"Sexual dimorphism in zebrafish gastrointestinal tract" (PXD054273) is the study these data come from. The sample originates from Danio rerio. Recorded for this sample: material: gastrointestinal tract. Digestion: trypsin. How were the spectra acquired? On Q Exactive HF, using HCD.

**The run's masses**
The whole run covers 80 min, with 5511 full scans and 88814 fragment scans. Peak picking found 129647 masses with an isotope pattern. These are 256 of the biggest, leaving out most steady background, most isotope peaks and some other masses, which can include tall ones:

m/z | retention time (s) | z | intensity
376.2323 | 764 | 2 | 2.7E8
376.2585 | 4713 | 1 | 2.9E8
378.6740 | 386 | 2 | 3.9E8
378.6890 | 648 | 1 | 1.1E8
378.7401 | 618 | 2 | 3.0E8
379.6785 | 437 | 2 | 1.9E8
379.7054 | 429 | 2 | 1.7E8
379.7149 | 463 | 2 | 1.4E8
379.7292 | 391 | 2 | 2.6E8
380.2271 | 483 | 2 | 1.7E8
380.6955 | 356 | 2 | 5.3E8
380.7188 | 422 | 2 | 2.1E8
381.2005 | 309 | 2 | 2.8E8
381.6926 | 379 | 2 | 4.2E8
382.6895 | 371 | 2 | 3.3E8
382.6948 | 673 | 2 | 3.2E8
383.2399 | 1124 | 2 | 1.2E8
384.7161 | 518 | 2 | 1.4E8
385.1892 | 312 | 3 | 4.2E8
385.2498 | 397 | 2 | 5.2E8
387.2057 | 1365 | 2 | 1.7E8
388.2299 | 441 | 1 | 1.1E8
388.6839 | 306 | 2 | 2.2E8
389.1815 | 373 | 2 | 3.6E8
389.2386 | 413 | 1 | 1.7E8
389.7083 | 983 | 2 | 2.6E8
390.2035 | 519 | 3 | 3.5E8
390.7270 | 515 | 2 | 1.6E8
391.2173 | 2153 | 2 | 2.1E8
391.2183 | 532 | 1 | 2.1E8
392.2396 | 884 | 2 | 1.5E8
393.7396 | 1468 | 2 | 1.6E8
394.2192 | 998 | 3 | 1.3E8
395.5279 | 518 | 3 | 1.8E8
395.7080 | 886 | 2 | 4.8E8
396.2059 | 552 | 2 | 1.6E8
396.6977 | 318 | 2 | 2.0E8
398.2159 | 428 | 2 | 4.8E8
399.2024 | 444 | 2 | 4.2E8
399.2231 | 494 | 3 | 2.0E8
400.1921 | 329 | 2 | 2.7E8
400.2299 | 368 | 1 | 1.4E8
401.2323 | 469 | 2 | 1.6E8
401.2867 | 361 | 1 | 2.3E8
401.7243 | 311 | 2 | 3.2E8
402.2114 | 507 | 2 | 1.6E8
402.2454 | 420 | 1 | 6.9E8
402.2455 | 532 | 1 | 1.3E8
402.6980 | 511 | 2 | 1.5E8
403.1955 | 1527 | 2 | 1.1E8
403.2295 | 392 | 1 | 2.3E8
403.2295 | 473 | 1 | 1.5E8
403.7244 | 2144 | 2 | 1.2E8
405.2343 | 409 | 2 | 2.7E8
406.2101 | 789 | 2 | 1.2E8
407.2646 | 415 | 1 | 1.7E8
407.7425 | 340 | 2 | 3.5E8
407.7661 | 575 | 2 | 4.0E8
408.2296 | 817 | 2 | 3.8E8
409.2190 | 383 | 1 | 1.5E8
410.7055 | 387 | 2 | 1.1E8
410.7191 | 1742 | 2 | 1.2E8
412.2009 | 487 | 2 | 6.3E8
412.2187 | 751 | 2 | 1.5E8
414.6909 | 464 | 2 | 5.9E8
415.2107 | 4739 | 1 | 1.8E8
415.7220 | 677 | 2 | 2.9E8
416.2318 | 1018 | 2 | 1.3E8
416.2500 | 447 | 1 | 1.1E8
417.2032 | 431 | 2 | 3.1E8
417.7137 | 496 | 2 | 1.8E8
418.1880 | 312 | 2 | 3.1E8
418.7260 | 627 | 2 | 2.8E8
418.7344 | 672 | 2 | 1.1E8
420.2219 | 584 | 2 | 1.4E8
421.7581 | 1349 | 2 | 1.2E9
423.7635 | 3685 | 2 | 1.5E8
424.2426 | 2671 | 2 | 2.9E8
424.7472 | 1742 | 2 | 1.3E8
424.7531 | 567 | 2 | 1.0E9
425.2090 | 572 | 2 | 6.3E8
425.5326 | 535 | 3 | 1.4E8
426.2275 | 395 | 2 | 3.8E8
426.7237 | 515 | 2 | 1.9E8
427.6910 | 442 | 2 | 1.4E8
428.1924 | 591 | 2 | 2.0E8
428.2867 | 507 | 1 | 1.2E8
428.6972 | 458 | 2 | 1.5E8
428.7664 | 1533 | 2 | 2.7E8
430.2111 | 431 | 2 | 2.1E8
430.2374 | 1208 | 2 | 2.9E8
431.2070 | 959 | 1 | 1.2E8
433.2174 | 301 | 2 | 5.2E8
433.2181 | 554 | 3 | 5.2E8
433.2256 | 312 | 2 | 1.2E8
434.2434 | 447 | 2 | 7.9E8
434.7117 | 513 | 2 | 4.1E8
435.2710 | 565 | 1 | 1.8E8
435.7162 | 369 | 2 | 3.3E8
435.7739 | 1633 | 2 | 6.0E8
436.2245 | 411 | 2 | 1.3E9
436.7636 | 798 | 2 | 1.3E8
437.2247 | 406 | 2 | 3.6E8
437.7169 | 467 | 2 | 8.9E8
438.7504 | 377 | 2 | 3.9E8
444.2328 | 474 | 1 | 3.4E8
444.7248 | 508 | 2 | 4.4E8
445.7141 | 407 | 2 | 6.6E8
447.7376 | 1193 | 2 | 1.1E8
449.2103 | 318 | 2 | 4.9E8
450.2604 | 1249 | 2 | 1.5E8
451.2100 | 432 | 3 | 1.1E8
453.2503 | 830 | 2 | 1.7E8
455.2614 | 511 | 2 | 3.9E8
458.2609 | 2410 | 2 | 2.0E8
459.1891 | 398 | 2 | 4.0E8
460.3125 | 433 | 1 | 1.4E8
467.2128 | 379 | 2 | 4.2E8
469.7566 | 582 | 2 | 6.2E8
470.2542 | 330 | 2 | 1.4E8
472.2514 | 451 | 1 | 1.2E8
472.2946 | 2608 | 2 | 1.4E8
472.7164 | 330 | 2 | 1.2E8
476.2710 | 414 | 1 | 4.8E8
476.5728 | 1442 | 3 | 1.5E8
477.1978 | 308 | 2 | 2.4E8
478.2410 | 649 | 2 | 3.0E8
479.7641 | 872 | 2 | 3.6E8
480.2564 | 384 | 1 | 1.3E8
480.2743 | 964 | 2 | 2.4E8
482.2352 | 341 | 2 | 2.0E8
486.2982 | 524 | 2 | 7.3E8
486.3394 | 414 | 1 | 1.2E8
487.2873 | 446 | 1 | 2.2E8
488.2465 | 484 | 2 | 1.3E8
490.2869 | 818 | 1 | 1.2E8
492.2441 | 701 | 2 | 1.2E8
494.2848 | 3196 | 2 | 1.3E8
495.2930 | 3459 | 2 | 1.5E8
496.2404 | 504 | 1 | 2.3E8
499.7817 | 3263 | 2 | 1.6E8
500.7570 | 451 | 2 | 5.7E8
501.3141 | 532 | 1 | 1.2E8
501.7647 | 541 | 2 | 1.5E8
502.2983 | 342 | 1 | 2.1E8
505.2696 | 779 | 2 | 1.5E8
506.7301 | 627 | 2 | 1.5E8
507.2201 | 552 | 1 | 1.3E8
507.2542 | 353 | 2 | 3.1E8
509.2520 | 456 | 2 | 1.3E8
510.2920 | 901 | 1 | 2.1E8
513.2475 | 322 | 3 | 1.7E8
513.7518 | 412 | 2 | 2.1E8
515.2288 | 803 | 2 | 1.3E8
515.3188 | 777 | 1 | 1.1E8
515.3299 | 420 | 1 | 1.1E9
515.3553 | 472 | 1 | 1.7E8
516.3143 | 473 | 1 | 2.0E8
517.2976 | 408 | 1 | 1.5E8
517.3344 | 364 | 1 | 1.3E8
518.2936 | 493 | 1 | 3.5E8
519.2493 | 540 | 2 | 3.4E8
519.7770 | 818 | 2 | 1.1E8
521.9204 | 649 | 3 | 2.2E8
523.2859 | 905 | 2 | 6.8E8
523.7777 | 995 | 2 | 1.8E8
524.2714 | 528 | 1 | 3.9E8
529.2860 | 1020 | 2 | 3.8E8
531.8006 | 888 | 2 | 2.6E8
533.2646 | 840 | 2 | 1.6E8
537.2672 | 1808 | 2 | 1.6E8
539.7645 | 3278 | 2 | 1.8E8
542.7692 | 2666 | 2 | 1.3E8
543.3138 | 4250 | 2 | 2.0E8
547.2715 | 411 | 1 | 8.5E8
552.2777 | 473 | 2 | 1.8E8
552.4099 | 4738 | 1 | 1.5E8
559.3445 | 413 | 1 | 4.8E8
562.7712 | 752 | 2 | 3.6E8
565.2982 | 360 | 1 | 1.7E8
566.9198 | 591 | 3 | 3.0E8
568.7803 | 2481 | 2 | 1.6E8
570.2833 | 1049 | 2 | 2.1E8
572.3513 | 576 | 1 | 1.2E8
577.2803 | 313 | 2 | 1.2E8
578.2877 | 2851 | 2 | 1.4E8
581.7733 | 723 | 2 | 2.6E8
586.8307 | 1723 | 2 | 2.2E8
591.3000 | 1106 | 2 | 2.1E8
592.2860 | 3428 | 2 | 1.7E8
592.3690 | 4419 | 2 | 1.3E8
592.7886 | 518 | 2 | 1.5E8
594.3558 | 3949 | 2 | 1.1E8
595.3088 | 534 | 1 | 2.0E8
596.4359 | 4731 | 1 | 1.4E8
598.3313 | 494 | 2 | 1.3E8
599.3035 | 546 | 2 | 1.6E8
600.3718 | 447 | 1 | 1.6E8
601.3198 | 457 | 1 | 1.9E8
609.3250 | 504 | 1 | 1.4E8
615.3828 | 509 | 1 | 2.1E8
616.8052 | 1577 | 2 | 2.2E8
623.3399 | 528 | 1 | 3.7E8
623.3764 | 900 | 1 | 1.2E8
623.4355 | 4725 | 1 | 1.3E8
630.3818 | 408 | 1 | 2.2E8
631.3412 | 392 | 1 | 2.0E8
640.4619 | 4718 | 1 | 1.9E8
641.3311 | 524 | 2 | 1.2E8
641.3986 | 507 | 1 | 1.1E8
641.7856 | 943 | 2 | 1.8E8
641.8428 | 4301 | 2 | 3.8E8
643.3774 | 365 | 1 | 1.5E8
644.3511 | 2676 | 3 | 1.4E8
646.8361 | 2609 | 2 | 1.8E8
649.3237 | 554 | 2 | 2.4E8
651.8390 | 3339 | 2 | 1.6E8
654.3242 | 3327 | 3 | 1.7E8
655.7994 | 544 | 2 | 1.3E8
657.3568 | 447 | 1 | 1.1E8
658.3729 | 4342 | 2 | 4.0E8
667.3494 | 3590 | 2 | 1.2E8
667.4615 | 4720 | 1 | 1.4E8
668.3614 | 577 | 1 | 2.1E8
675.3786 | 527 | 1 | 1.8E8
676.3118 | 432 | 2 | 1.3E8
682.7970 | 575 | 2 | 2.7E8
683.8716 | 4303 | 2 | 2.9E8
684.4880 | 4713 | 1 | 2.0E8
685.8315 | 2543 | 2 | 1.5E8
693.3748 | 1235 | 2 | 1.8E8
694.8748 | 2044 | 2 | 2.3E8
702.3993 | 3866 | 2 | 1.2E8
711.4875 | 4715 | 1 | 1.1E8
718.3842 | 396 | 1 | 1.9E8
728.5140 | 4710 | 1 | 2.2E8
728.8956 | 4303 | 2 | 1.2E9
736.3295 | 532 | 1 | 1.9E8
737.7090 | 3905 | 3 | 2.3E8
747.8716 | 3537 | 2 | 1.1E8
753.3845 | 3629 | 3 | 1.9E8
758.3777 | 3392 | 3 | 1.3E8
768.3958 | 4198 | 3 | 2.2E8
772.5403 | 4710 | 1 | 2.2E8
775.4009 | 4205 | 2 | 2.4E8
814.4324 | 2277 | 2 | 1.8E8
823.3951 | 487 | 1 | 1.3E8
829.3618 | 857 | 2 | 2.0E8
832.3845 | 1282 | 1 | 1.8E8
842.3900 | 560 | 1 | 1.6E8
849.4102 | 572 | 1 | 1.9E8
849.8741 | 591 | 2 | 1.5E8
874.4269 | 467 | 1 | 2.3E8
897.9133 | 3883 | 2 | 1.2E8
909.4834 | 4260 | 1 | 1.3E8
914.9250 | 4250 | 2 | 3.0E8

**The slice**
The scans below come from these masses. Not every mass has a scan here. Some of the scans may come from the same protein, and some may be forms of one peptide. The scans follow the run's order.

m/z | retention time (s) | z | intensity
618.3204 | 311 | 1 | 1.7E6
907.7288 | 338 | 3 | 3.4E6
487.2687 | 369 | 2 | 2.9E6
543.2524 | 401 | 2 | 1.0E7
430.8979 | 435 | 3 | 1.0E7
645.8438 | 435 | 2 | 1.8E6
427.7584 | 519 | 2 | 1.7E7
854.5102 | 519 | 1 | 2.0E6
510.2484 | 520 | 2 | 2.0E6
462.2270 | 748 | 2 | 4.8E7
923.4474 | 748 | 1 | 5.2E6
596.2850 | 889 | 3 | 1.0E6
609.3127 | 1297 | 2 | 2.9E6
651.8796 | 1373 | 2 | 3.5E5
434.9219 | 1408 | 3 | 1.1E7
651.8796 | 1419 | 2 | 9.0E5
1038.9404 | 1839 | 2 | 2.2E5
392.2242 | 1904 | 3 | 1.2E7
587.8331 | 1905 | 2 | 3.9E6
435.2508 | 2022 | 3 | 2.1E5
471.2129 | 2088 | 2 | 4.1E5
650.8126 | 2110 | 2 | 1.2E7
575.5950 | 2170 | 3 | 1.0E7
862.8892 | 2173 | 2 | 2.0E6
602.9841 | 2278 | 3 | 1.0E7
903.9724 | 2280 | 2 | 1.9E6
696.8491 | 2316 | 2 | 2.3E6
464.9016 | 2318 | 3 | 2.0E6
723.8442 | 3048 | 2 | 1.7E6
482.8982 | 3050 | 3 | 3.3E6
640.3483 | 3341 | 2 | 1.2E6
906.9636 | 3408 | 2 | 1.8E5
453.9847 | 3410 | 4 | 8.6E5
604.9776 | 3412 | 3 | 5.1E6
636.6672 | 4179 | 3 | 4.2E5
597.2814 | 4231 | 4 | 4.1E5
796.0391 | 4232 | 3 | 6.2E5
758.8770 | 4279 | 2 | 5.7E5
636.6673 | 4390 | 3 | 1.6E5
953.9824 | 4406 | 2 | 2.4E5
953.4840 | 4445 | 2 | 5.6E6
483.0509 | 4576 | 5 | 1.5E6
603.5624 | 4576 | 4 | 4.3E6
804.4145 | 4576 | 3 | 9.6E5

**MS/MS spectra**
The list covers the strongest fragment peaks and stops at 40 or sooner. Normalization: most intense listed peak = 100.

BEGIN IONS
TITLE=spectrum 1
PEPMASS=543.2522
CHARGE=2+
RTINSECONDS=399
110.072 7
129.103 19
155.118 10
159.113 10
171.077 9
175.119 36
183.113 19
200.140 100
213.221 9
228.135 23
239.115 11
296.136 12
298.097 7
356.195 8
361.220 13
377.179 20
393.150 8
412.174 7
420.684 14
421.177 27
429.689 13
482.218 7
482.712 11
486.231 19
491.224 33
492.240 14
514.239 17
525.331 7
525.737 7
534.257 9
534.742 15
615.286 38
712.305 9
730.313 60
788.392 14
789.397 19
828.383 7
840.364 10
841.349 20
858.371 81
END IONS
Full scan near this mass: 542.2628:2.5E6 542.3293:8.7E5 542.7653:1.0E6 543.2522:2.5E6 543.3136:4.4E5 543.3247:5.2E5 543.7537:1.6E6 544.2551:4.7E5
Top candidate: NLQDTHSDR (confident)
Fragment ions:
y1+ 175.119
y3+ 377.179
y4+ 514.239
y5+ 615.286
y6+ 730.313
y7+ 858.371
y7++ 429.689
y8++ 486.231
b2+ 228.135
b3+ 356.195
y6-H2O+ 712.305
y7-H2O+ 840.364
y7-NH3+ 841.349
y7-H2O++ 420.684
y7-NH3++ 421.177
a2+ 200.140
precursor-NH3++ 534.742
int TH 239.115
imm. H 110.072

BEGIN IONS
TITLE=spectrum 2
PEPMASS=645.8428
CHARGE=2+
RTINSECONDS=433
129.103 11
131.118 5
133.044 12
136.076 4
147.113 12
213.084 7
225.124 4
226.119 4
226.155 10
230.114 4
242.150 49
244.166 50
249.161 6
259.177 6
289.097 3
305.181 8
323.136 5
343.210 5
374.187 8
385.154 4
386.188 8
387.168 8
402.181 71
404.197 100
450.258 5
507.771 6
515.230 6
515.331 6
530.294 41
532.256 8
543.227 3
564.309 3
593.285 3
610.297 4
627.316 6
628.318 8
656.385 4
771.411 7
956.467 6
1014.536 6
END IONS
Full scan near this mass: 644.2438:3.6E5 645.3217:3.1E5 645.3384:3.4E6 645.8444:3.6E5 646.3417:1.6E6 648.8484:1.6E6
Top candidate: YLDKDGQKPAR (confident)
Fragment ions:
y3+ 343.210
y6+ 656.385
y7+ 771.411
y8++ 450.258
y9+ 1014.536
y9++ 507.771
y10++ 564.309
b7-NH3++ 402.181
a2+ 249.161
imm. Y 136.076

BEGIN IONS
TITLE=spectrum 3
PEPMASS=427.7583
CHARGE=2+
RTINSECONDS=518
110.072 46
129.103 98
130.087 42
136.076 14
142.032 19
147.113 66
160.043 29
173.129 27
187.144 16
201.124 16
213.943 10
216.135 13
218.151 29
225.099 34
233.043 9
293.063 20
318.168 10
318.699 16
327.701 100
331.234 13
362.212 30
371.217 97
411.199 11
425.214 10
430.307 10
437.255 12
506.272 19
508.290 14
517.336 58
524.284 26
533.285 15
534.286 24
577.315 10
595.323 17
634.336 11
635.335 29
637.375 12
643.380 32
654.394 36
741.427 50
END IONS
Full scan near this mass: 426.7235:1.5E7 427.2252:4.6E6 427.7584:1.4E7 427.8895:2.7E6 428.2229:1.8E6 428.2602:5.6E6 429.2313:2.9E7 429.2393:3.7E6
Top candidate: ISHSVLAK (confident)
Fragment ions:
y1+ 147.113
y2+ 218.151
y3+ 331.234
y4+ 430.307
y5+ 517.336
y6+ 654.394
y6++ 327.701
y7+ 741.427
y7++ 371.217
b2+ 201.124
b4+ 425.214
b5+ 524.284
b6+ 637.375
y1-H2O+ 129.103
y1-NH3+ 130.087
y6-H2O++ 318.699
y7-H2O++ 362.212
b5-H2O+ 506.272
a2+ 173.129
int SH 225.099
int SHSV 411.199
int HSVL 437.255
imm. H 110.072

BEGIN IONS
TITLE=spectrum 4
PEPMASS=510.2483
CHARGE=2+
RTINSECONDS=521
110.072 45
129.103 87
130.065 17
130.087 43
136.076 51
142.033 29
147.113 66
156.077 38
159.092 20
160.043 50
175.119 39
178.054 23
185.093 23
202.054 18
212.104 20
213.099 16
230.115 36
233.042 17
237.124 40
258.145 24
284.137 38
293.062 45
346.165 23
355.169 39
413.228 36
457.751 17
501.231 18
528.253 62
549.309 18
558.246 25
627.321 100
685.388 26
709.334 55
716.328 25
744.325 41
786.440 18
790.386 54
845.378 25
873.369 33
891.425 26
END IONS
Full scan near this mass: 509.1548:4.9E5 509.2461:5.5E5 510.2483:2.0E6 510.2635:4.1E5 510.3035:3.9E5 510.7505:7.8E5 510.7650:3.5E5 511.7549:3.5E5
Top candidate: GATYVDTHR (confident)
Fragment ions:
y1+ 175.119
y3+ 413.228
y4+ 528.253
y5+ 627.321
y6+ 790.386
y7+ 891.425
b3+ 230.115
b8+ 845.378
b3-H2O+ 212.104
imm. H 110.072
imm. Y 136.076

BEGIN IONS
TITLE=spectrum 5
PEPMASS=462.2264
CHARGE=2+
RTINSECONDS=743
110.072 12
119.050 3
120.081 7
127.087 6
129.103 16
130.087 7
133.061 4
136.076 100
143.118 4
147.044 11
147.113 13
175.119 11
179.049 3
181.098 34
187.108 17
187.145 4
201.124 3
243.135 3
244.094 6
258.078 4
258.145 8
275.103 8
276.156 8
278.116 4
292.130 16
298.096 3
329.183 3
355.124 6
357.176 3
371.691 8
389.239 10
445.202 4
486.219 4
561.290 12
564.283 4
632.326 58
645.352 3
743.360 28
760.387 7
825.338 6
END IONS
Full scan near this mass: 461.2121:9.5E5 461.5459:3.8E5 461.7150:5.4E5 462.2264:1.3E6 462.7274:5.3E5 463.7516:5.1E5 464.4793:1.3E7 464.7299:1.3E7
Top candidate: YQAGDLEK (confident)
Fragment ions:
y1+ 147.113
y2+ 276.156
y3+ 389.239
y5+ 561.290
y6+ 632.326
y7+ 760.387
b2+ 292.130
y1-H2O+ 129.103
y1-NH3+ 130.087
y2-H2O+ 258.145
y7-NH3+ 743.360
y7-H2O++ 371.691
b2-NH3+ 275.103
int LE 243.135
int AGD 244.094
int AGDL 357.176
imm. Y 136.076

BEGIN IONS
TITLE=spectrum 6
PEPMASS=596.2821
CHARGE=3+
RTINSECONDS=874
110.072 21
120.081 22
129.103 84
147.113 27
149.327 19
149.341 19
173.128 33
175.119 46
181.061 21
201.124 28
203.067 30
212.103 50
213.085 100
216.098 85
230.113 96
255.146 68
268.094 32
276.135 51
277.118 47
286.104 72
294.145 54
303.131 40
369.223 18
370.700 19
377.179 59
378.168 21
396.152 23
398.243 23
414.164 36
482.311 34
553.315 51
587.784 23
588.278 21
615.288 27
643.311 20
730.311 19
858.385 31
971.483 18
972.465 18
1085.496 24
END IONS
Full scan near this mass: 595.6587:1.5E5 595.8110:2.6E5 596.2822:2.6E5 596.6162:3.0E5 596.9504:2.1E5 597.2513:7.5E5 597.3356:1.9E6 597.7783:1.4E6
Compared with scan 1, this peptide measures about 701.33 Da heavier. Recurring here: scan 1's y1+, y3+, y5+ and y6+.
Top candidate: SQSQASLNLQDTHSDR (confident)
Fragment ions:
y1+ 175.119
y3+ 377.179
y5+ 615.288
y6+ 730.311
y9+ 1085.496
y11++ 643.311
b2+ 216.098
b3+ 303.131
b3-NH3+ 286.104
b4-NH3+ 414.164
imm. H 110.072

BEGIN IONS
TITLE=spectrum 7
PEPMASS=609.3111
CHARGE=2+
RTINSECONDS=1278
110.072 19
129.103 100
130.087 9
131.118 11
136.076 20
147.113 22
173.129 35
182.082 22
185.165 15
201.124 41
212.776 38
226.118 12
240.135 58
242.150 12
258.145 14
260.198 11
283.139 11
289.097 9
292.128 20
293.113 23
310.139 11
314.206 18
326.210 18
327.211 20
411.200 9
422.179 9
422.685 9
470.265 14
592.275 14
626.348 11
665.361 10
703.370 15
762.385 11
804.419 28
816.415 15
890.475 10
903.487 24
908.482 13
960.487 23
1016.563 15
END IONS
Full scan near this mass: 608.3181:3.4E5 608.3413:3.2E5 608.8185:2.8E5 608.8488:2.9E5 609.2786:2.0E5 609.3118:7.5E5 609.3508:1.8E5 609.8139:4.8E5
Top candidate: EKPTGLGPQQY (confident)
Fragment ions:
y1+ 182.082
y2+ 310.139
y5+ 592.275
y7+ 762.385
y9+ 960.487
b2+ 258.145
b6+ 626.348
b9+ 908.482
y2-H2O+ 292.128
y2-NH3+ 293.113
b2-H2O+ 240.135
b7-H2O+ 665.361
b9-H2O+ 890.475
int GPQ 283.139
int GPQQ 411.200
imm. Y 136.076

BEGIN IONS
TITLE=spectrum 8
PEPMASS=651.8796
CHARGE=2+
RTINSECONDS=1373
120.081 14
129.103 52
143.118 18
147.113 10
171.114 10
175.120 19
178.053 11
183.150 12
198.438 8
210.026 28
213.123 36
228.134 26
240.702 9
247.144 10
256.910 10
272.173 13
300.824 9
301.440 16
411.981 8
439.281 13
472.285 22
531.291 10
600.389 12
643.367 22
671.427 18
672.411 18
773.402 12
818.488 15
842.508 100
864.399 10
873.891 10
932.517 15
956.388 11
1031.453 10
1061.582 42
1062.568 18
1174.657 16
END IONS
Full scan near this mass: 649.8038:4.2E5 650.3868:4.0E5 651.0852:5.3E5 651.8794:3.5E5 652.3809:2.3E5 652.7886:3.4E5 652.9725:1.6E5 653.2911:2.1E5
Top candidate: KIENFASLKPR (confident)
Fragment ions:
y1+ 175.120
y2+ 272.173
y5+ 600.389
y6+ 671.427
y7+ 818.488
y8+ 932.517
y9+ 1061.582
y9++ 531.291
y10+ 1174.657
b7-NH3+ 773.402
precursor-NH3++ 643.367
imm. F 120.081

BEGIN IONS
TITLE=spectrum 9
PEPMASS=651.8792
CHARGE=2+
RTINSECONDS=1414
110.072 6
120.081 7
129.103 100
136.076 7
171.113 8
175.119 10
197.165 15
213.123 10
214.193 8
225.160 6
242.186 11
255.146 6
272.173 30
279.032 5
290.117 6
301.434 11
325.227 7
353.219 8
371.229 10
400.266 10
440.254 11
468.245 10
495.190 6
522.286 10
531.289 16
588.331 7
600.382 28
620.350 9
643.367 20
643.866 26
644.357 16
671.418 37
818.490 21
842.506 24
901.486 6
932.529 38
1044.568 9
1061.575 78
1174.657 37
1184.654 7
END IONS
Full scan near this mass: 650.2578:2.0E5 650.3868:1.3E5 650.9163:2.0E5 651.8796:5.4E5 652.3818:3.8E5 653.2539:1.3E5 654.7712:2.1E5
The same precursor as scan 8. The peaks in common include scan 8's y2+, y5+, y6+, y7+, y8+, y9+, y9++ and y10+.
Top candidate: KIENFASLKPR (confident)
Fragment ions:
y1+ 175.119
y2+ 272.173
y3+ 400.266
y5+ 600.382
y6+ 671.418
y7+ 818.490
y8+ 932.529
y9+ 1061.575
y9++ 531.289
y10+ 1174.657
b2+ 242.186
b3+ 371.229
y2-NH3+ 255.146
y9-H2O++ 522.286
b2-NH3+ 225.160
b3-H2O+ 353.219
b4-NH3+ 468.245
a2+ 214.193
precursor-NH3++ 643.367
imm. F 120.081
precursor-NH3++ M+1 643.866

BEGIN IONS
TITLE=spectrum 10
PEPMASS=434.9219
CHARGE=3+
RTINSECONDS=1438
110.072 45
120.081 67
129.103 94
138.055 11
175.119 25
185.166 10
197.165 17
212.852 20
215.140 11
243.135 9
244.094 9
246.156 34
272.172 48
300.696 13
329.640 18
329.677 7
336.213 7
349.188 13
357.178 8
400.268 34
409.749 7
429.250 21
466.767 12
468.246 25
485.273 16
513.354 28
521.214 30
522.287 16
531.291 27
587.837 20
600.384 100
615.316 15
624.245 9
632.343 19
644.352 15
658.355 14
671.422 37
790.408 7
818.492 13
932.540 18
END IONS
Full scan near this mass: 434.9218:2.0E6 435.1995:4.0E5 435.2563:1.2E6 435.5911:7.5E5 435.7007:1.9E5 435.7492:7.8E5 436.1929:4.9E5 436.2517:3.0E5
Same neutral mass as scan 9, at another charge and at about the same time. The peaks in common include scan 9's y1+, y2+, y3+, y5+, y6+, y7+, y8+ and y9++.
Top candidate: KIENFASLKPR (confident)
Fragment ions:
y1+ 175.119
y2+ 272.172
y3+ 400.268
y4+ 513.354
y5+ 600.384
y5++ 300.696
y6+ 671.422
y6++ 336.213
y7+ 818.492
y7++ 409.749
y8+ 932.540
y8++ 466.767
y9++ 531.291
y10++ 587.837
b4+ 485.273
b5+ 632.343
b7+ 790.408
y9-H2O++ 522.287
b4-NH3+ 468.246
b5-NH3+ 615.316
precursor-NH3+++ 429.250
int IE-CO 215.140
int IE 243.135
int EN 244.094
int IEN 357.178
imm. F 120.081

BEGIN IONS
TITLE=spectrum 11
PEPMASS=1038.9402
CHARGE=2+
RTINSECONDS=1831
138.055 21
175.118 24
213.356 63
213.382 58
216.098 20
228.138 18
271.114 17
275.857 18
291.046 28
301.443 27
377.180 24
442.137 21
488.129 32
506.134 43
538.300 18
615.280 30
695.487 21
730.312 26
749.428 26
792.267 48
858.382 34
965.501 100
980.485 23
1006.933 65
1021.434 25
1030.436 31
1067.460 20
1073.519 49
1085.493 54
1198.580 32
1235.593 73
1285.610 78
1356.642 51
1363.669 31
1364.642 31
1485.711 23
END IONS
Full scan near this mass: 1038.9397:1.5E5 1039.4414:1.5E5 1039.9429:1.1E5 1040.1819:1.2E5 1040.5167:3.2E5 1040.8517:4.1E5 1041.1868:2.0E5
Against scan 6, the neutral mass is about 290.04 Da heavier. Shared peaks include scan 6's y1+, y3+, y5+, y6+ and y9+. Moved by the same mass: scan 6's b2+ to 506.134 (b4+ here).
Top candidate: C[Pyro-carbamidomethyl]M[Oxidation]SQSQASLNLQDTHSDR (fairly confident)
Fragment ions:
y1+ 175.118
y3+ 377.180
y5+ 615.280
y6+ 730.312
y7+ 858.382
y9+ 1085.493
y10+ 1198.580
y11+ 1285.610
y12+ 1356.642
b2+ 291.046
b4+ 506.134
b7+ 792.267
b4-CH4SO+ 442.137
b4-H2O+ 488.129
precursor-CH4SO++ 1006.933
precursor-NH3++ 1030.436
int SQ 216.098

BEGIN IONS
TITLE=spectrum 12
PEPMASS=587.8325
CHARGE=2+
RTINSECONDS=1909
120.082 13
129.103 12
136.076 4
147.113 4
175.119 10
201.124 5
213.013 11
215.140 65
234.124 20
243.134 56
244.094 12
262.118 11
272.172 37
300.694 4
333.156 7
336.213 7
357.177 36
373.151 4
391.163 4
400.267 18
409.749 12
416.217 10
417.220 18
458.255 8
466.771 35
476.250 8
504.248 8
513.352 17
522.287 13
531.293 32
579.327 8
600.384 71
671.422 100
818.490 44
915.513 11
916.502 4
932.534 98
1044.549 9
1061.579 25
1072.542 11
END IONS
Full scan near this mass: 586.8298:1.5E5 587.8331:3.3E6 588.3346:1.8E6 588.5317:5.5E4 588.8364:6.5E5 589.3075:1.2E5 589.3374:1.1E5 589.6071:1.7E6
Against scan 9, the neutral mass is about 128.09 Da lighter. The peaks in common include scan 9's y2+, y3+, y5+, y6+, y7+, y8+, y9+ and y9++. Shifted by that mass: that scan's b3+ to 243.134 (b2+ here).
Top candidate: IENFASLKPR (confident)
Fragment ions:
y1+ 175.119
y2+ 272.172
y3+ 400.267
y4+ 513.352
y5+ 600.384
y5++ 300.694
y6+ 671.422
y6++ 336.213
y7+ 818.490
y7++ 409.749
y8+ 932.534
y8++ 466.771
y9+ 1061.579
y9++ 531.293
b2+ 243.134
b3+ 357.177
b4+ 504.248
y8-NH3+ 915.513
y8-NH3++ 458.255
y9-NH3+ 1044.549
y9-H2O++ 522.287
a2+ 215.140
a4+ 476.250
precursor-NH3++ 579.327
int SL 201.124
int NF-CO 234.124
int EN 244.094
int NF 262.118
int NFA 333.156
int ENF-H2O 373.151
int ENF 391.163
imm. F 120.082

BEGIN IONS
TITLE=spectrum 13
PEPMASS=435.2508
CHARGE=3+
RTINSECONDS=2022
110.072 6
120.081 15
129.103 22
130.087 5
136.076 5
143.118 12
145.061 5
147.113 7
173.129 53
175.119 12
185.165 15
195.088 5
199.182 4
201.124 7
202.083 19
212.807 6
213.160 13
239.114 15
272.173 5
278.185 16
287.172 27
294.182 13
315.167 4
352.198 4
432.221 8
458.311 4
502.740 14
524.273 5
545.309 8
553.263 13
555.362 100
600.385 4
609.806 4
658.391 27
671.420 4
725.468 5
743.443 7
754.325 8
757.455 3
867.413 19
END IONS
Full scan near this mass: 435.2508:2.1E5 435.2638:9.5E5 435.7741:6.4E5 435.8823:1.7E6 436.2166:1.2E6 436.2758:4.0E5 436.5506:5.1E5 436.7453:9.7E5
Relative to scan 8, the neutral mass is about 0.99 Da heavier. The peaks in common include that scan's y1+, y2+, y5+ and y6+.
Top candidate: KIEN[Deamidated]FASLKPR (tentative)
Fragment ions:
y1+ 175.119
y2+ 272.173
y5+ 600.385
y6+ 671.420
imm. F 120.081

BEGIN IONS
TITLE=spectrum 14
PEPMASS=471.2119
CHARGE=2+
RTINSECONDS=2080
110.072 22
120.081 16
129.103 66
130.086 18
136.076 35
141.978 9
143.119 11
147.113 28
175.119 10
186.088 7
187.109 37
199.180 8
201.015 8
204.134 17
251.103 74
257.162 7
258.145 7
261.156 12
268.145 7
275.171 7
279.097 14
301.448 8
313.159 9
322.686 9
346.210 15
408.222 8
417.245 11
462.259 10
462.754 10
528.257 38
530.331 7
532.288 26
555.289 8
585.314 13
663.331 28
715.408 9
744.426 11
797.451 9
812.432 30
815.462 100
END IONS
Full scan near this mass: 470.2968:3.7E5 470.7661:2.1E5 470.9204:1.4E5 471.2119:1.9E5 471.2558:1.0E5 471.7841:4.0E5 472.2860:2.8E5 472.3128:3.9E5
Top candidate: DYMWAQK (confident)
Fragment ions:
y1+ 147.113
y2+ 275.171
y3+ 346.210
y4+ 532.288
y5+ 663.331
b2+ 279.097
y1-H2O+ 129.103
y1-NH3+ 130.086
y2-H2O+ 257.162
y2-NH3+ 258.145
a2+ 251.103
imm. Y 136.076

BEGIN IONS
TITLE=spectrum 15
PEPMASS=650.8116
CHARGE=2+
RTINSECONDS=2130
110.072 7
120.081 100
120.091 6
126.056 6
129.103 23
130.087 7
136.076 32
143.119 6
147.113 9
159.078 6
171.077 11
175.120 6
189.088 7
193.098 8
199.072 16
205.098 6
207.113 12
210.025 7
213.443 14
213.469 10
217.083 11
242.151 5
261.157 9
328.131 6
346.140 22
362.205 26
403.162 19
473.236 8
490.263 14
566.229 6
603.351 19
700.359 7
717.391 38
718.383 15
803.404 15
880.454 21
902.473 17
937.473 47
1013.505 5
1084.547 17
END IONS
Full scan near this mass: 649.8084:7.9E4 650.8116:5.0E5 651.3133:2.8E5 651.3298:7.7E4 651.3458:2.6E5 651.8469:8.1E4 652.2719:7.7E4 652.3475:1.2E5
Top candidate: ESFGYNLQTNK (confident)
Fragment ions:
y1+ 147.113
y2+ 261.157
y3+ 362.205
y4+ 490.263
y5+ 603.351
y6+ 717.391
y7+ 880.454
y8+ 937.473
y9+ 1084.547
b2+ 217.083
y1-H2O+ 129.103
y1-NH3+ 130.087
y4-NH3+ 473.236
y6-NH3+ 700.359
b2-H2O+ 199.072
b3-H2O+ 346.140
b4-H2O+ 403.162
b5-H2O+ 566.229
a2+ 189.088
int FG 205.098
int LQ 242.151
imm. F 120.081
imm. Y 136.076

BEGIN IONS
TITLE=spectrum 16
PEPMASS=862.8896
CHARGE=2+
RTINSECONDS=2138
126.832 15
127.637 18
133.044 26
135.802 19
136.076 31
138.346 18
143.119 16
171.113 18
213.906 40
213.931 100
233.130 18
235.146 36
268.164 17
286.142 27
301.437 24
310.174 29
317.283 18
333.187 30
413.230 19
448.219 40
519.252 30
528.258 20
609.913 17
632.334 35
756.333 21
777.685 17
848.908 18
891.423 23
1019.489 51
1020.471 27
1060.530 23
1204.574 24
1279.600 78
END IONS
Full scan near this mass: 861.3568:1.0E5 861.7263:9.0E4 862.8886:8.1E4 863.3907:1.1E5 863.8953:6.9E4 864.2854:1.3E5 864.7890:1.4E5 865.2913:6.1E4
Compared with scan 4, this peptide measures about 705.28 Da heavier. The peaks in common include that scan's y3+, y4+ and y7+.
Top candidate: GIDC[Carbamidomethyl]PYGATYVDTHR (confident)
Fragment ions:
y3+ 413.230
y4+ 528.258
y7+ 891.423
y9+ 1019.489
y11+ 1279.600
b2+ 171.113
b3+ 286.142
a2+ 143.119
imm. C(cam) 133.044
imm. Y 136.076

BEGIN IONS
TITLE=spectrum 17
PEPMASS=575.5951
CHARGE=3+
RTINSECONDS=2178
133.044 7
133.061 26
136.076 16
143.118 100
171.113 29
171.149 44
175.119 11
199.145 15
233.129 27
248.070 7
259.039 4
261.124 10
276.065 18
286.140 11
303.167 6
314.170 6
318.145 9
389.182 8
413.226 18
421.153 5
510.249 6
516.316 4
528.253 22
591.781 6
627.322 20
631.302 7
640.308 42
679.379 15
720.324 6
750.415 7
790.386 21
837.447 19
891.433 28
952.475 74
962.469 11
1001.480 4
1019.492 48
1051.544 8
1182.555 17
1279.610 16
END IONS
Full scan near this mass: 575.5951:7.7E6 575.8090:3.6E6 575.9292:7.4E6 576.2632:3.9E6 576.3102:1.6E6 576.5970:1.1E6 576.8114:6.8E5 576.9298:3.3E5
The same neutral mass as scan 16, at another charge. Shared peaks include that scan's b2+, b3+, y3+, y4+, y7+, y9+ and y11+.
Top candidate: GIDC[Carbamidomethyl]PYGATYVDTHR (confident)
Fragment ions:
y1+ 175.119
y3+ 413.226
y4+ 528.253
y5+ 627.322
y6+ 790.386
y7+ 891.433
y8+ 962.469
y9+ 1019.492
y9++ 510.249
y10+ 1182.555
y10++ 591.781
y11+ 1279.610
y11++ 640.308
y12++ 720.324
b2+ 171.113
b3+ 286.140
y9-H2O+ 1001.480
y11-H2O++ 631.302
a2+ 143.118
int PY-CO 233.129
int DC[Carbamidomethyl]-CO 248.070
int PY 261.124
int DC[Carbamidomethyl] 276.065
int PYG 318.145
int PYGA 389.182
int C[Carbamidomethyl]PY 421.153
imm. C(cam) 133.044
imm. Y 136.076

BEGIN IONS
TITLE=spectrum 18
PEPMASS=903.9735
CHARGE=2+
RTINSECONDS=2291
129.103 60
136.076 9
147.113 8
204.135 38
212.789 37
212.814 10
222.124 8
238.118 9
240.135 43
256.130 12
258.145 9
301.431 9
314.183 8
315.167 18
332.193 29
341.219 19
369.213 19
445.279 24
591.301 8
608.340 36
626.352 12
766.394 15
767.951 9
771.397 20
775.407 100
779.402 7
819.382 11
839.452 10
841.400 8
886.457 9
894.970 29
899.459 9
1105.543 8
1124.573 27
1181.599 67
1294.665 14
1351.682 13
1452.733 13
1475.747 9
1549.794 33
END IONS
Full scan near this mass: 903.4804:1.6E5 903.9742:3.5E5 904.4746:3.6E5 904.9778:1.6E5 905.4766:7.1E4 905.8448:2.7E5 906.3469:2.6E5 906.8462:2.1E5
Against scan 7, the neutral mass is about 589.32 Da heavier. The peaks in common include scan 7's b2+ and b6+. Moved by the same mass: scan 7's y1+ to 771.397 (y6+ here), y2+ to 899.459 (y7+ here), y5+ to 1181.599 (y10+ here), y7+ to 1351.682 (y12+ here), y9+ to 1549.794 (y14+ here).
Top candidate: EKPTGLGPQQYYLQGK (confident)
Fragment ions:
y1+ 147.113
y2+ 204.135
y3+ 332.193
y4+ 445.279
y5+ 608.340
y6+ 771.397
y7+ 899.459
y9+ 1124.573
y10+ 1181.599
y10++ 591.301
y11+ 1294.665
y12+ 1351.682
y13+ 1452.733
y14+ 1549.794
y14++ 775.407
y15++ 839.452
b2+ 258.145
b6+ 626.352
b13+ 1475.747
y1-H2O+ 129.103
y3-H2O+ 314.183
y3-NH3+ 315.167
y14-H2O++ 766.394
b2-H2O+ 240.135
precursor-H2O++ 894.970
int PTG-H2O 238.118
int PTG 256.130
int PTGL 369.213
imm. Y 136.076

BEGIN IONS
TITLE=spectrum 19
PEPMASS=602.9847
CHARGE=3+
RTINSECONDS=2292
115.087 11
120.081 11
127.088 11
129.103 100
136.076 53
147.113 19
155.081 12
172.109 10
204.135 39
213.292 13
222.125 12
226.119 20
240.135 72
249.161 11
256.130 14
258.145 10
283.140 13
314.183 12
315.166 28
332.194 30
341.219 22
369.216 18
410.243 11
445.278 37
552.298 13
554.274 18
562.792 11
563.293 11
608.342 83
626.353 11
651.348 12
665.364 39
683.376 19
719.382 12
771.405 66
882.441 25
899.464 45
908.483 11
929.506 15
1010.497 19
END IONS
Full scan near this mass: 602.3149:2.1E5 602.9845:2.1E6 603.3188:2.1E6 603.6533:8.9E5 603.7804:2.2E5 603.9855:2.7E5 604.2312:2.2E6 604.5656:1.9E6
The same neutral mass as scan 18, at another charge and at about the same time. Recurring here: scan 18's b6+, y1+, y2+, y3+, y4+, y5+, y6+ and y7+.
Top candidate: EKPTGLGPQQYYLQGK (confident)
Fragment ions:
y1+ 147.113
y2+ 204.135
y3+ 332.194
y4+ 445.278
y5+ 608.342
y6+ 771.405
y7+ 899.464
y9++ 562.792
b2+ 258.145
b6+ 626.353
b7+ 683.376
b9+ 908.483
y1-H2O+ 129.103
y3-H2O+ 314.183
y3-NH3+ 315.166
y7-NH3+ 882.441
y8-NH3+ 1010.497
y9-NH3++ 554.274
b2-H2O+ 240.135
b7-H2O+ 665.364
int GP-CO 127.088
int GP 155.081
int PQ 226.119
int PTG 256.130
int GPQ 283.140
int PTGL 369.216
imm. Y 136.076
y9++ M+1 563.293

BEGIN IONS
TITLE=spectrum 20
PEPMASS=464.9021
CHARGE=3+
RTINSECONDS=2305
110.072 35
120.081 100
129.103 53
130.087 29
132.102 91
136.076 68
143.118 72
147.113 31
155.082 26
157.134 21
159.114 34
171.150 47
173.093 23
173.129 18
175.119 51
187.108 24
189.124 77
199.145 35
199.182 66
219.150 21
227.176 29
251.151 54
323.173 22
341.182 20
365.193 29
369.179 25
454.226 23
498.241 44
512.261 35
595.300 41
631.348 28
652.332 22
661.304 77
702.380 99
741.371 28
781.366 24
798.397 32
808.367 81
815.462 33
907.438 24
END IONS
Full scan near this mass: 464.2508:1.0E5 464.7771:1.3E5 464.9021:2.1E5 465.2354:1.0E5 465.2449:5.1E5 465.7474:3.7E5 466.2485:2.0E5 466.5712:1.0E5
Top candidate: EASVVVFYGEHR (fairly confident)
Fragment ions:
y1+ 175.119
y4+ 498.241
y5+ 661.304
y6+ 808.367
y7+ 907.438
y7++ 454.226
b4-H2O+ 369.179
a2+ 173.093
imm. H 110.072
imm. F 120.081
imm. Y 136.076

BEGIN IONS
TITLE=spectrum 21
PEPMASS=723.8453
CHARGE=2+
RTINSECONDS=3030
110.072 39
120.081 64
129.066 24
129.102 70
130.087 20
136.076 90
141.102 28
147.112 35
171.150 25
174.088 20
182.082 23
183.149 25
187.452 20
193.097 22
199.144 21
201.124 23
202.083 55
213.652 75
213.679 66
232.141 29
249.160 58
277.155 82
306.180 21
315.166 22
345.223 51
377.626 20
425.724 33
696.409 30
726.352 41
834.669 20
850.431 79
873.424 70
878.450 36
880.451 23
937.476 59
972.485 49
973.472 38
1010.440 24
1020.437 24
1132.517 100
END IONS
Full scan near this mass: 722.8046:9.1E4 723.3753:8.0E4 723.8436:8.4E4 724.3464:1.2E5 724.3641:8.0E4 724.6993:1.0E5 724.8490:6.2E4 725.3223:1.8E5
Top candidate: NSIC[Carbamidomethyl]VFEHDIGR (confident)
Fragment ions:
y2+ 232.141
y3+ 345.223
y6+ 726.352
y7+ 873.424
y8+ 972.485
y9+ 1132.517
b2+ 202.083
b3+ 315.166
a2+ 174.088
imm. H 110.072
imm. F 120.081

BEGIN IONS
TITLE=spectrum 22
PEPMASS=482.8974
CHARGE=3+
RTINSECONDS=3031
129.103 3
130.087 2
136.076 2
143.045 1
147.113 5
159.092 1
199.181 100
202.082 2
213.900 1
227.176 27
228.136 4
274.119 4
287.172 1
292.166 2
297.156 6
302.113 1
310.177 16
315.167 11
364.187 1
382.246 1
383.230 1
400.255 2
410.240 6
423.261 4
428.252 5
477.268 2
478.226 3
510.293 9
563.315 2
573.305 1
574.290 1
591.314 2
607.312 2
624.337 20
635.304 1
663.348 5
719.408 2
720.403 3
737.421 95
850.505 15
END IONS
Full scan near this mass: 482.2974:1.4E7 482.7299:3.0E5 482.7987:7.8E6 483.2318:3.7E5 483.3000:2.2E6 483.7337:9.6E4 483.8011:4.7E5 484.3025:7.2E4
Top candidate: no confident match

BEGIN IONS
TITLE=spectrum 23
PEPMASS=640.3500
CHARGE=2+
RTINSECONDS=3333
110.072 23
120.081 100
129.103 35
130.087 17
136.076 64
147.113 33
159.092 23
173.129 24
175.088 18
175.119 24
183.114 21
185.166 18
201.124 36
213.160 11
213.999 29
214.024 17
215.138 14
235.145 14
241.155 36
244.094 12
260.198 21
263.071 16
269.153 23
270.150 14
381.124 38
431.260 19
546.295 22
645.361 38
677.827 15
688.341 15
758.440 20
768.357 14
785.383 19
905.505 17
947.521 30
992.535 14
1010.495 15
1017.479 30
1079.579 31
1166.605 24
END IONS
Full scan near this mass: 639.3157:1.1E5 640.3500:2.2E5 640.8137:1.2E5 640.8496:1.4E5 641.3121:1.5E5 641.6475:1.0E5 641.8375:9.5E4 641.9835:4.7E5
Top candidate: ISSSFLVDGNLK (confident)
Fragment ions:
y1+ 147.113
y2+ 260.198
y4+ 431.260
y5+ 546.295
y6+ 645.361
y7+ 758.440
y8+ 905.505
y9+ 992.535
y10+ 1079.579
y11+ 1166.605
b2+ 201.124
y1-H2O+ 129.103
y1-NH3+ 130.087
b2-H2O+ 183.114
b3-H2O+ 270.150
a2+ 173.129
int LV-CO 185.166
int LV 213.160
imm. F 120.081

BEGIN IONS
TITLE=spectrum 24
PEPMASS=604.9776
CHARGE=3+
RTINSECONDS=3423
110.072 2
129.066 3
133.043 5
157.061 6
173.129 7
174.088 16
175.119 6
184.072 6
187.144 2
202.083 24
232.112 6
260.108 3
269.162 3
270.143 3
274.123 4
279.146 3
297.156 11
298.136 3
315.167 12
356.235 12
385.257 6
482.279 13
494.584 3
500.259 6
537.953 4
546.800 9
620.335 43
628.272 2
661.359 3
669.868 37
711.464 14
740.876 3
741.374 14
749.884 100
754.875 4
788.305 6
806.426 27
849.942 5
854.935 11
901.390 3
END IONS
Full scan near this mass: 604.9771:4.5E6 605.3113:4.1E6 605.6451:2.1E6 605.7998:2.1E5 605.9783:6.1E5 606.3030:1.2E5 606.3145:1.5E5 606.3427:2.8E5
Against scan 21, this peptide measures about 366.23 Da heavier. Shared peaks include that scan's b2+ and b3+. Moved by the same mass: that scan's y3+ to 711.464 (y6+ here).
Top candidate: NSIC[Carbamidomethyl]VFEHDIGRPLR (confident)
Fragment ions:
y1+ 175.119
y3+ 385.257
y6+ 711.464
y6++ 356.235
y8++ 482.279
y9++ 546.800
y10++ 620.335
y11++ 669.868
y12++ 749.884
y12+++ 500.259
y13++ 806.426
y13+++ 537.953
y14++ 849.942
b2+ 202.083
b3+ 315.167
y11-NH3++ 661.359
y12-H2O++ 740.876
y12-NH3++ 741.374
b2-H2O+ 184.072
b3-H2O+ 297.156
b11-NH3++ 628.272
a2+ 174.088
int C[Carbamidomethyl]V-CO 232.112
int C[Carbamidomethyl]V 260.108
int IC[Carbamidomethyl] 274.123
imm. H 110.072
imm. C(cam) 133.043

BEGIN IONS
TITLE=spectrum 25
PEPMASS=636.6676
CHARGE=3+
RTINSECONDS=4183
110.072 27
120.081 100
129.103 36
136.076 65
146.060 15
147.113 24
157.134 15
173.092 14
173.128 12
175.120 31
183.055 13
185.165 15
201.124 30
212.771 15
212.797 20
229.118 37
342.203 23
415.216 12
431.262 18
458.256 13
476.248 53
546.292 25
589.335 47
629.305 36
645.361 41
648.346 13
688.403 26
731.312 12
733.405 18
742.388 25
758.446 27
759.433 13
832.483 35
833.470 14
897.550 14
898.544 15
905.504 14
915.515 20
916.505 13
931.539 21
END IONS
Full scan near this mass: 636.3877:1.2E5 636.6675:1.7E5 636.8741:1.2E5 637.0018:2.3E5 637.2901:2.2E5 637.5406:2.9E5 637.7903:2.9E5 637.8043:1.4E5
Relative to scan 23, the neutral mass is about 628.30 Da heavier. Shared peaks include scan 23's y1+, y4+, y5+, y6+, y7+ and y8+.
Top candidate: VHATGYISSSFLVDGNLK (confident)
Fragment ions:
y1+ 147.113
y4+ 431.262
y5+ 546.292
y6+ 645.361
y7+ 758.446
y8+ 905.504
b6+ 629.305
b7+ 742.388
b8++ 415.216
y1-H2O+ 129.103
int AT 173.092
int IS-CO 173.128
int IS 201.124
imm. H 110.072
imm. F 120.081
imm. Y 136.076

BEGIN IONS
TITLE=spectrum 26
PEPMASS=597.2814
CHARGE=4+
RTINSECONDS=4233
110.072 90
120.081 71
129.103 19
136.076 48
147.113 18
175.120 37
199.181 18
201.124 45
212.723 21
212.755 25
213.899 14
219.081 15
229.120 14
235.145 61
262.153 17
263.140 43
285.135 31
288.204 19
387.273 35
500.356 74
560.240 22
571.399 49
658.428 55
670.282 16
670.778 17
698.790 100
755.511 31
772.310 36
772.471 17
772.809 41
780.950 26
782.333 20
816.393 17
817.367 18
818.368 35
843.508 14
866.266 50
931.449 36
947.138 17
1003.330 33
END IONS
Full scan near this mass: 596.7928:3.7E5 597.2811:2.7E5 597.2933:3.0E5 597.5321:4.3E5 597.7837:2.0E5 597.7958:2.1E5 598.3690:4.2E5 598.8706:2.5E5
Top candidate: HFSDFFHNSYGGM[Oxidation]ANSALVIR (confident)
Fragment ions:
y1+ 175.120
y2+ 288.204
y3+ 387.273
y4+ 500.356
y5+ 571.399
y6+ 658.428
y7+ 772.471
y8+ 843.508
b2+ 285.135
b9++ 560.240
b11++ 670.282
b12++ 698.790
b13++ 772.310
int M[Oxidation]A 219.081
imm. H 110.072
imm. F 120.081
imm. Y 136.076
b13++ M+1 772.809

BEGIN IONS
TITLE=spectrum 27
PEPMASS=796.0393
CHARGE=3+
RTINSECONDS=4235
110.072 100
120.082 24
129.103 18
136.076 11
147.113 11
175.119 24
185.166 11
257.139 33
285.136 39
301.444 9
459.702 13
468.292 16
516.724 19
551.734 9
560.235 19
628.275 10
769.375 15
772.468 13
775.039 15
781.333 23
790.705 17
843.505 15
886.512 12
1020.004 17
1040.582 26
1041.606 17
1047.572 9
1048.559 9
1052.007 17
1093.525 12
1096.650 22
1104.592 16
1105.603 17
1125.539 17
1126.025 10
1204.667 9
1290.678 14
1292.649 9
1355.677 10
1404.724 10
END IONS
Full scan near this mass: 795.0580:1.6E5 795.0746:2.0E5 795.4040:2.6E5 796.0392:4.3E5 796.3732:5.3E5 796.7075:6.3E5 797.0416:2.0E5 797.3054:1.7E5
Same neutral mass as scan 26, in a different charge state and at about the same time. Shared peaks include that scan's b2+, b9++, y1+, y7+ and y8+.
Top candidate: HFSDFFHNSYGGM[Oxidation]ANSALVIR (confident)
Fragment ions:
y1+ 175.119
y7+ 772.468
y8+ 843.505
y10+ 1047.572
y11+ 1104.592
b2+ 285.136
b6+ 781.333
b7++ 459.702
b8++ 516.724
b9++ 560.235
y11-CH4SO+ 1040.582
y13-CH4SO+ 1290.678
y14-CH4SO+ 1404.724
a2+ 257.139
imm. H 110.072
imm. F 120.082
imm. Y 136.076
y11+ M+1 1105.603

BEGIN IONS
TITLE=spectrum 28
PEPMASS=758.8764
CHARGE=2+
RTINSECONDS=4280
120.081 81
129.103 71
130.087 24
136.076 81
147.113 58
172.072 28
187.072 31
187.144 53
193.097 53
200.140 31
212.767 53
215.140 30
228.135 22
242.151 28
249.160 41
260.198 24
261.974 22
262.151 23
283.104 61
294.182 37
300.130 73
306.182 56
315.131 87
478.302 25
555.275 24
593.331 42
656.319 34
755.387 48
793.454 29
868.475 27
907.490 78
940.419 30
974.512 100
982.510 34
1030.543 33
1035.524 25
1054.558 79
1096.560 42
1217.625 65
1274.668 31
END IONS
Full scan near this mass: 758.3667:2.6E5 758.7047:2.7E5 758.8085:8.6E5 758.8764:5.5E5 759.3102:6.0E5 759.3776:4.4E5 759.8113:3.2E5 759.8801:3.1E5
Top candidate: NGQYFNSIDAFIK (confident)
Fragment ions:
y1+ 147.113
y2+ 260.198
y4+ 478.302
y5+ 593.331
y7+ 793.454
y8+ 907.490
y9+ 1054.558
y10+ 1217.625
b2+ 172.072
b3+ 300.130
y1-H2O+ 129.103
y1-NH3+ 130.087
b3-NH3+ 283.104
int DA 187.072
imm. F 120.081
imm. Y 136.076

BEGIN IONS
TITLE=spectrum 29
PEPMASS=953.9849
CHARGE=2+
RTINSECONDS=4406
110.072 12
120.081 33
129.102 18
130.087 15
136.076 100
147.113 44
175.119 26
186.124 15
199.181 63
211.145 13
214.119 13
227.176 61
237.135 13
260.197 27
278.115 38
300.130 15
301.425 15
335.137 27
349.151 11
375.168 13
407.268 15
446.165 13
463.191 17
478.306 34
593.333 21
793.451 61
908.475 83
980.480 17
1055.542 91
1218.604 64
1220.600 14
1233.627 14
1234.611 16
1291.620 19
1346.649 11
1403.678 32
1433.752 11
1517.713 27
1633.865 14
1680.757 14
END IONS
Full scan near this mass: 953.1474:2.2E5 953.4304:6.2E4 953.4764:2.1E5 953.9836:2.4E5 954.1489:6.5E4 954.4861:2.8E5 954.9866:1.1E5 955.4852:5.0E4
Relative to scan 28, the neutral mass is about 390.22 Da heavier. The peaks in common include scan 28's y1+, y2+, y4+, y5+ and y7+.
Top candidate: LLYNGQYFN[Deamidated]SIDAFIK (confident)
Fragment ions:
y1+ 147.113
y2+ 260.197
y3+ 407.268
y4+ 478.306
y5+ 593.333
y7+ 793.451
y8+ 908.475
y9+ 1055.542
y10+ 1218.604
y11+ 1346.649
y12+ 1403.678
y13+ 1517.713
b2+ 227.176
y1-H2O+ 129.102
y1-NH3+ 130.087
a2+ 199.181
int YN 278.115
int NGQ 300.130
int YNG 335.137
int GQY 349.151
int YNGQ 463.191
imm. F 120.081
imm. Y 136.076

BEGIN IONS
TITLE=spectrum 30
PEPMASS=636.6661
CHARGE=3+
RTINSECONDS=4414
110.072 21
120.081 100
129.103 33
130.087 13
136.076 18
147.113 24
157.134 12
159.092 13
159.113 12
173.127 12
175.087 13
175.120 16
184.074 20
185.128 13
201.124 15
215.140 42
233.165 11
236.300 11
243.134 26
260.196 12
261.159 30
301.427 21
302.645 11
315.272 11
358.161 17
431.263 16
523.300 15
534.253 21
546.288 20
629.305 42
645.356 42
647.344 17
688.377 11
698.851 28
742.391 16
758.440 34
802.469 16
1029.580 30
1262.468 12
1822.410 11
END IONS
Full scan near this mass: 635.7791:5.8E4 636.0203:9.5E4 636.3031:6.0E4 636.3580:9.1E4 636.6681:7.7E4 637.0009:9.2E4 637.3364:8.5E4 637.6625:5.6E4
Same precursor as scan 25, but 4 min later. Shared peaks include scan 25's b6+, b7+, y1+, y4+, y5+, y6+ and y7+.
Top candidate: VHATGYISSSFLVDGNLK (fairly confident)
Fragment ions:
y1+ 147.113
y2+ 260.196
y4+ 431.263
y5+ 546.288
y6+ 645.356
y7+ 758.440
b6+ 629.305
b7+ 742.391
y1-H2O+ 129.103
y1-NH3+ 130.087
int IS-CO 173.127
int IS 201.124
int FL-CO 233.165
int FL 261.159
imm. H 110.072
imm. F 120.081
imm. Y 136.076

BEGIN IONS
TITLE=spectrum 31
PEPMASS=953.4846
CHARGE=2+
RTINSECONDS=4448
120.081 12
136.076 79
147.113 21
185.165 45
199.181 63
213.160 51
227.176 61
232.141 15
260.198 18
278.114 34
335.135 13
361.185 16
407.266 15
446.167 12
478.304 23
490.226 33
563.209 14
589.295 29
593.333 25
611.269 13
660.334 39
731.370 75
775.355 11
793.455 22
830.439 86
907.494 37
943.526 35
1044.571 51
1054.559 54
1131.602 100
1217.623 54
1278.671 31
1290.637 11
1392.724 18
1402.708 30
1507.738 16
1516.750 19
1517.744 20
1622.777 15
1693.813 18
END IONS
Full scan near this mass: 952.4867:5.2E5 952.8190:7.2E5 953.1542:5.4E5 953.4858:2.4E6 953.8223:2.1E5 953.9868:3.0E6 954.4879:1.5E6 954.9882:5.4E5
Compared with scan 29, this peptide measures about 1.00 Da lighter. The peaks in common include that scan's b2+, y1+, y2+, y3+, y4+, y5+ and y7+. Moved by the same mass: that scan's y8+ to 907.494, y9+ to 1054.559, y10+ to 1217.623, y12+ to 1402.708.
Top candidate: LLYNGQYFNSIDAFIK (fairly confident)
Fragment ions:
y1+ 147.113
y2+ 260.198
y3+ 407.266
y4+ 478.304
y5+ 593.333
y7+ 793.455
y8+ 907.494
y9+ 1054.559
y10+ 1217.623
y12+ 1402.708
y13+ 1516.750
b2+ 227.176
a2+ 199.181
int YNG 335.135
imm. F 120.081
imm. Y 136.076
y13+ M+1 1517.744

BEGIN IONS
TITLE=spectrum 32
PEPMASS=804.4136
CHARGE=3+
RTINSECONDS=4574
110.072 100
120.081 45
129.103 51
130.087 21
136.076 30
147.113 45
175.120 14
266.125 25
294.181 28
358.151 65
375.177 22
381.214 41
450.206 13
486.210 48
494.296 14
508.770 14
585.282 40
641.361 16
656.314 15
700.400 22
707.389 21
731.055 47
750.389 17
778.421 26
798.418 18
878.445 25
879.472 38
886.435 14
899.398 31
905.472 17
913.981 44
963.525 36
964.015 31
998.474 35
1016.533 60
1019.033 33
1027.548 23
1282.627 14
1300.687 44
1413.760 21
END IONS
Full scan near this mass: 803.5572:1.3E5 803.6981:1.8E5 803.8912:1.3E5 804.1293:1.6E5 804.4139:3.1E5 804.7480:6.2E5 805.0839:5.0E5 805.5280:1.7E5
Top candidate: YGHQVAENVLGNIHTHFISFK (confident)
Fragment ions:
y1+ 147.113
y2+ 294.181
y3+ 381.214
y4+ 494.296
y5+ 641.361
y6+ 778.421
y7+ 879.472
y8+ 1016.533
y8++ 508.770
y11+ 1300.687
y12+ 1413.760
y12++ 707.389
y16++ 913.981
y17++ 963.525
y18++ 1027.548
y19+++ 731.055
b3+ 358.151
b4+ 486.210
b5+ 585.282
b6+ 656.314
b8+ 899.398
b8++ 450.206
b9+ 998.474
b12+ 1282.627
y1-H2O+ 129.103
y1-NH3+ 130.087
y16-NH3++ 905.472
y18-NH3++ 1019.033
precursor-H2O+++ 798.418
int HQ 266.125
imm. H 110.072
imm. F 120.081
imm. Y 136.076

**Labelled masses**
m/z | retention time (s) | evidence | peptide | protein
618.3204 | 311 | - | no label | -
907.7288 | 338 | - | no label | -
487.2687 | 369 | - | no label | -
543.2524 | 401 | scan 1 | NLQDTHSDR | aoc2
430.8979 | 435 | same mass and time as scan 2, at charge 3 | YLDKDGQKPAR | aoc2
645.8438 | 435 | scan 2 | YLDKDGQKPAR | aoc2
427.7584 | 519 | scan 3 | ISHSVLAK | aoc2
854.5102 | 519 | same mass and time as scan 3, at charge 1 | ISHSVLAK | aoc2
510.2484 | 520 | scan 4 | GATYVDTHR | aoc2
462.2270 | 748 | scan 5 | YQAGDLEK | aoc2
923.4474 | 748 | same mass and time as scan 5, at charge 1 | YQAGDLEK | aoc2
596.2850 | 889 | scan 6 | SQSQASLNLQDTHSDR | aoc2
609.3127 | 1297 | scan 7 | EKPTGLGPQQY | aoc2
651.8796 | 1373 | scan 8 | KIENFASLKPR | aoc2
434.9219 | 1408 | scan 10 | KIENFASLKPR | aoc2
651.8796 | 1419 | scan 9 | KIENFASLKPR | aoc2
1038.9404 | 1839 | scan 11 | C[Pyro-carbamidomethyl]M[Oxidation]SQSQASLNLQDTHSDR | aoc2
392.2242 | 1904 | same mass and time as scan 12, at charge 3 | IENFASLKPR | aoc2
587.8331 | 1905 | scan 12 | IENFASLKPR | aoc2
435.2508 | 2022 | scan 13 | KIEN[Deamidated]FASLKPR (uncertain) | aoc2, if the peptide is right
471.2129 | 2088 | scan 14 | DYMWAQK | aoc2
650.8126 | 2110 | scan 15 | ESFGYNLQTNK | aoc2
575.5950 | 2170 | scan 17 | GIDC[Carbamidomethyl]PYGATYVDTHR | aoc2
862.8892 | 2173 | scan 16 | GIDC[Carbamidomethyl]PYGATYVDTHR | aoc2
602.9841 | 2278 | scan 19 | EKPTGLGPQQYYLQGK | aoc2
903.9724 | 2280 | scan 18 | EKPTGLGPQQYYLQGK | aoc2
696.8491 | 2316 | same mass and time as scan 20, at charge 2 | EASVVVFYGEHR | aoc2
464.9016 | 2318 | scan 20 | EASVVVFYGEHR | aoc2
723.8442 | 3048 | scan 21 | NSIC[Carbamidomethyl]VFEHDIGR | aoc2
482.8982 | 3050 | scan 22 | no label | -
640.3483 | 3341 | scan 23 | ISSSFLVDGNLK | aoc2
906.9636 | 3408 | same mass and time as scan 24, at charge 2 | NSIC[Carbamidomethyl]VFEHDIGRPLR | aoc2
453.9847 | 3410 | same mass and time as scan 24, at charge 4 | NSIC[Carbamidomethyl]VFEHDIGRPLR | aoc2
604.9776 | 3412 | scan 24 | NSIC[Carbamidomethyl]VFEHDIGRPLR | aoc2
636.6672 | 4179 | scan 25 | VHATGYISSSFLVDGNLK | aoc2
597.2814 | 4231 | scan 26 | HFSDFFHNSYGGM[Oxidation]ANSALVIR | aoc2
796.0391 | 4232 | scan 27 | HFSDFFHNSYGGM[Oxidation]ANSALVIR | aoc2
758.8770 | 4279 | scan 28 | NGQYFNSIDAFIK | aoc2
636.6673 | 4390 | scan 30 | VHATGYISSSFLVDGNLK | aoc2
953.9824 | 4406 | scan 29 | LLYNGQYFN[Deamidated]SIDAFIK | aoc2
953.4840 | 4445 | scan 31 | LLYNGQYFNSIDAFIK | aoc2
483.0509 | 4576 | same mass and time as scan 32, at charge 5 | YGHQVAENVLGNIHTHFISFK | aoc2
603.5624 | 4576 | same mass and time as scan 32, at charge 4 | YGHQVAENVLGNIHTHFISFK | aoc2
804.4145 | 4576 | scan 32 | YGHQVAENVLGNIHTHFISFK | aoc2

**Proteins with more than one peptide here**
- Scans 1, 2, 3, 4, 5, 6, 7, 8, 9, 10, 11, 12, 14, 15, 16, 17, 18, 19, 20, 21, 23, 24, 25, 26, 27, 28, 29, 30, 31 and 32: 23 peptides of Amine oxidase (aoc2, A0A8M1N4I9). These scans cover residues 34-51, 68-74, 78-85, 107-129, 189-199, 254-269, 271-278, 283-309, 389-403, 415-429, 431-451 and 477-515 of its 754 residues. Scan 13 may belong here too.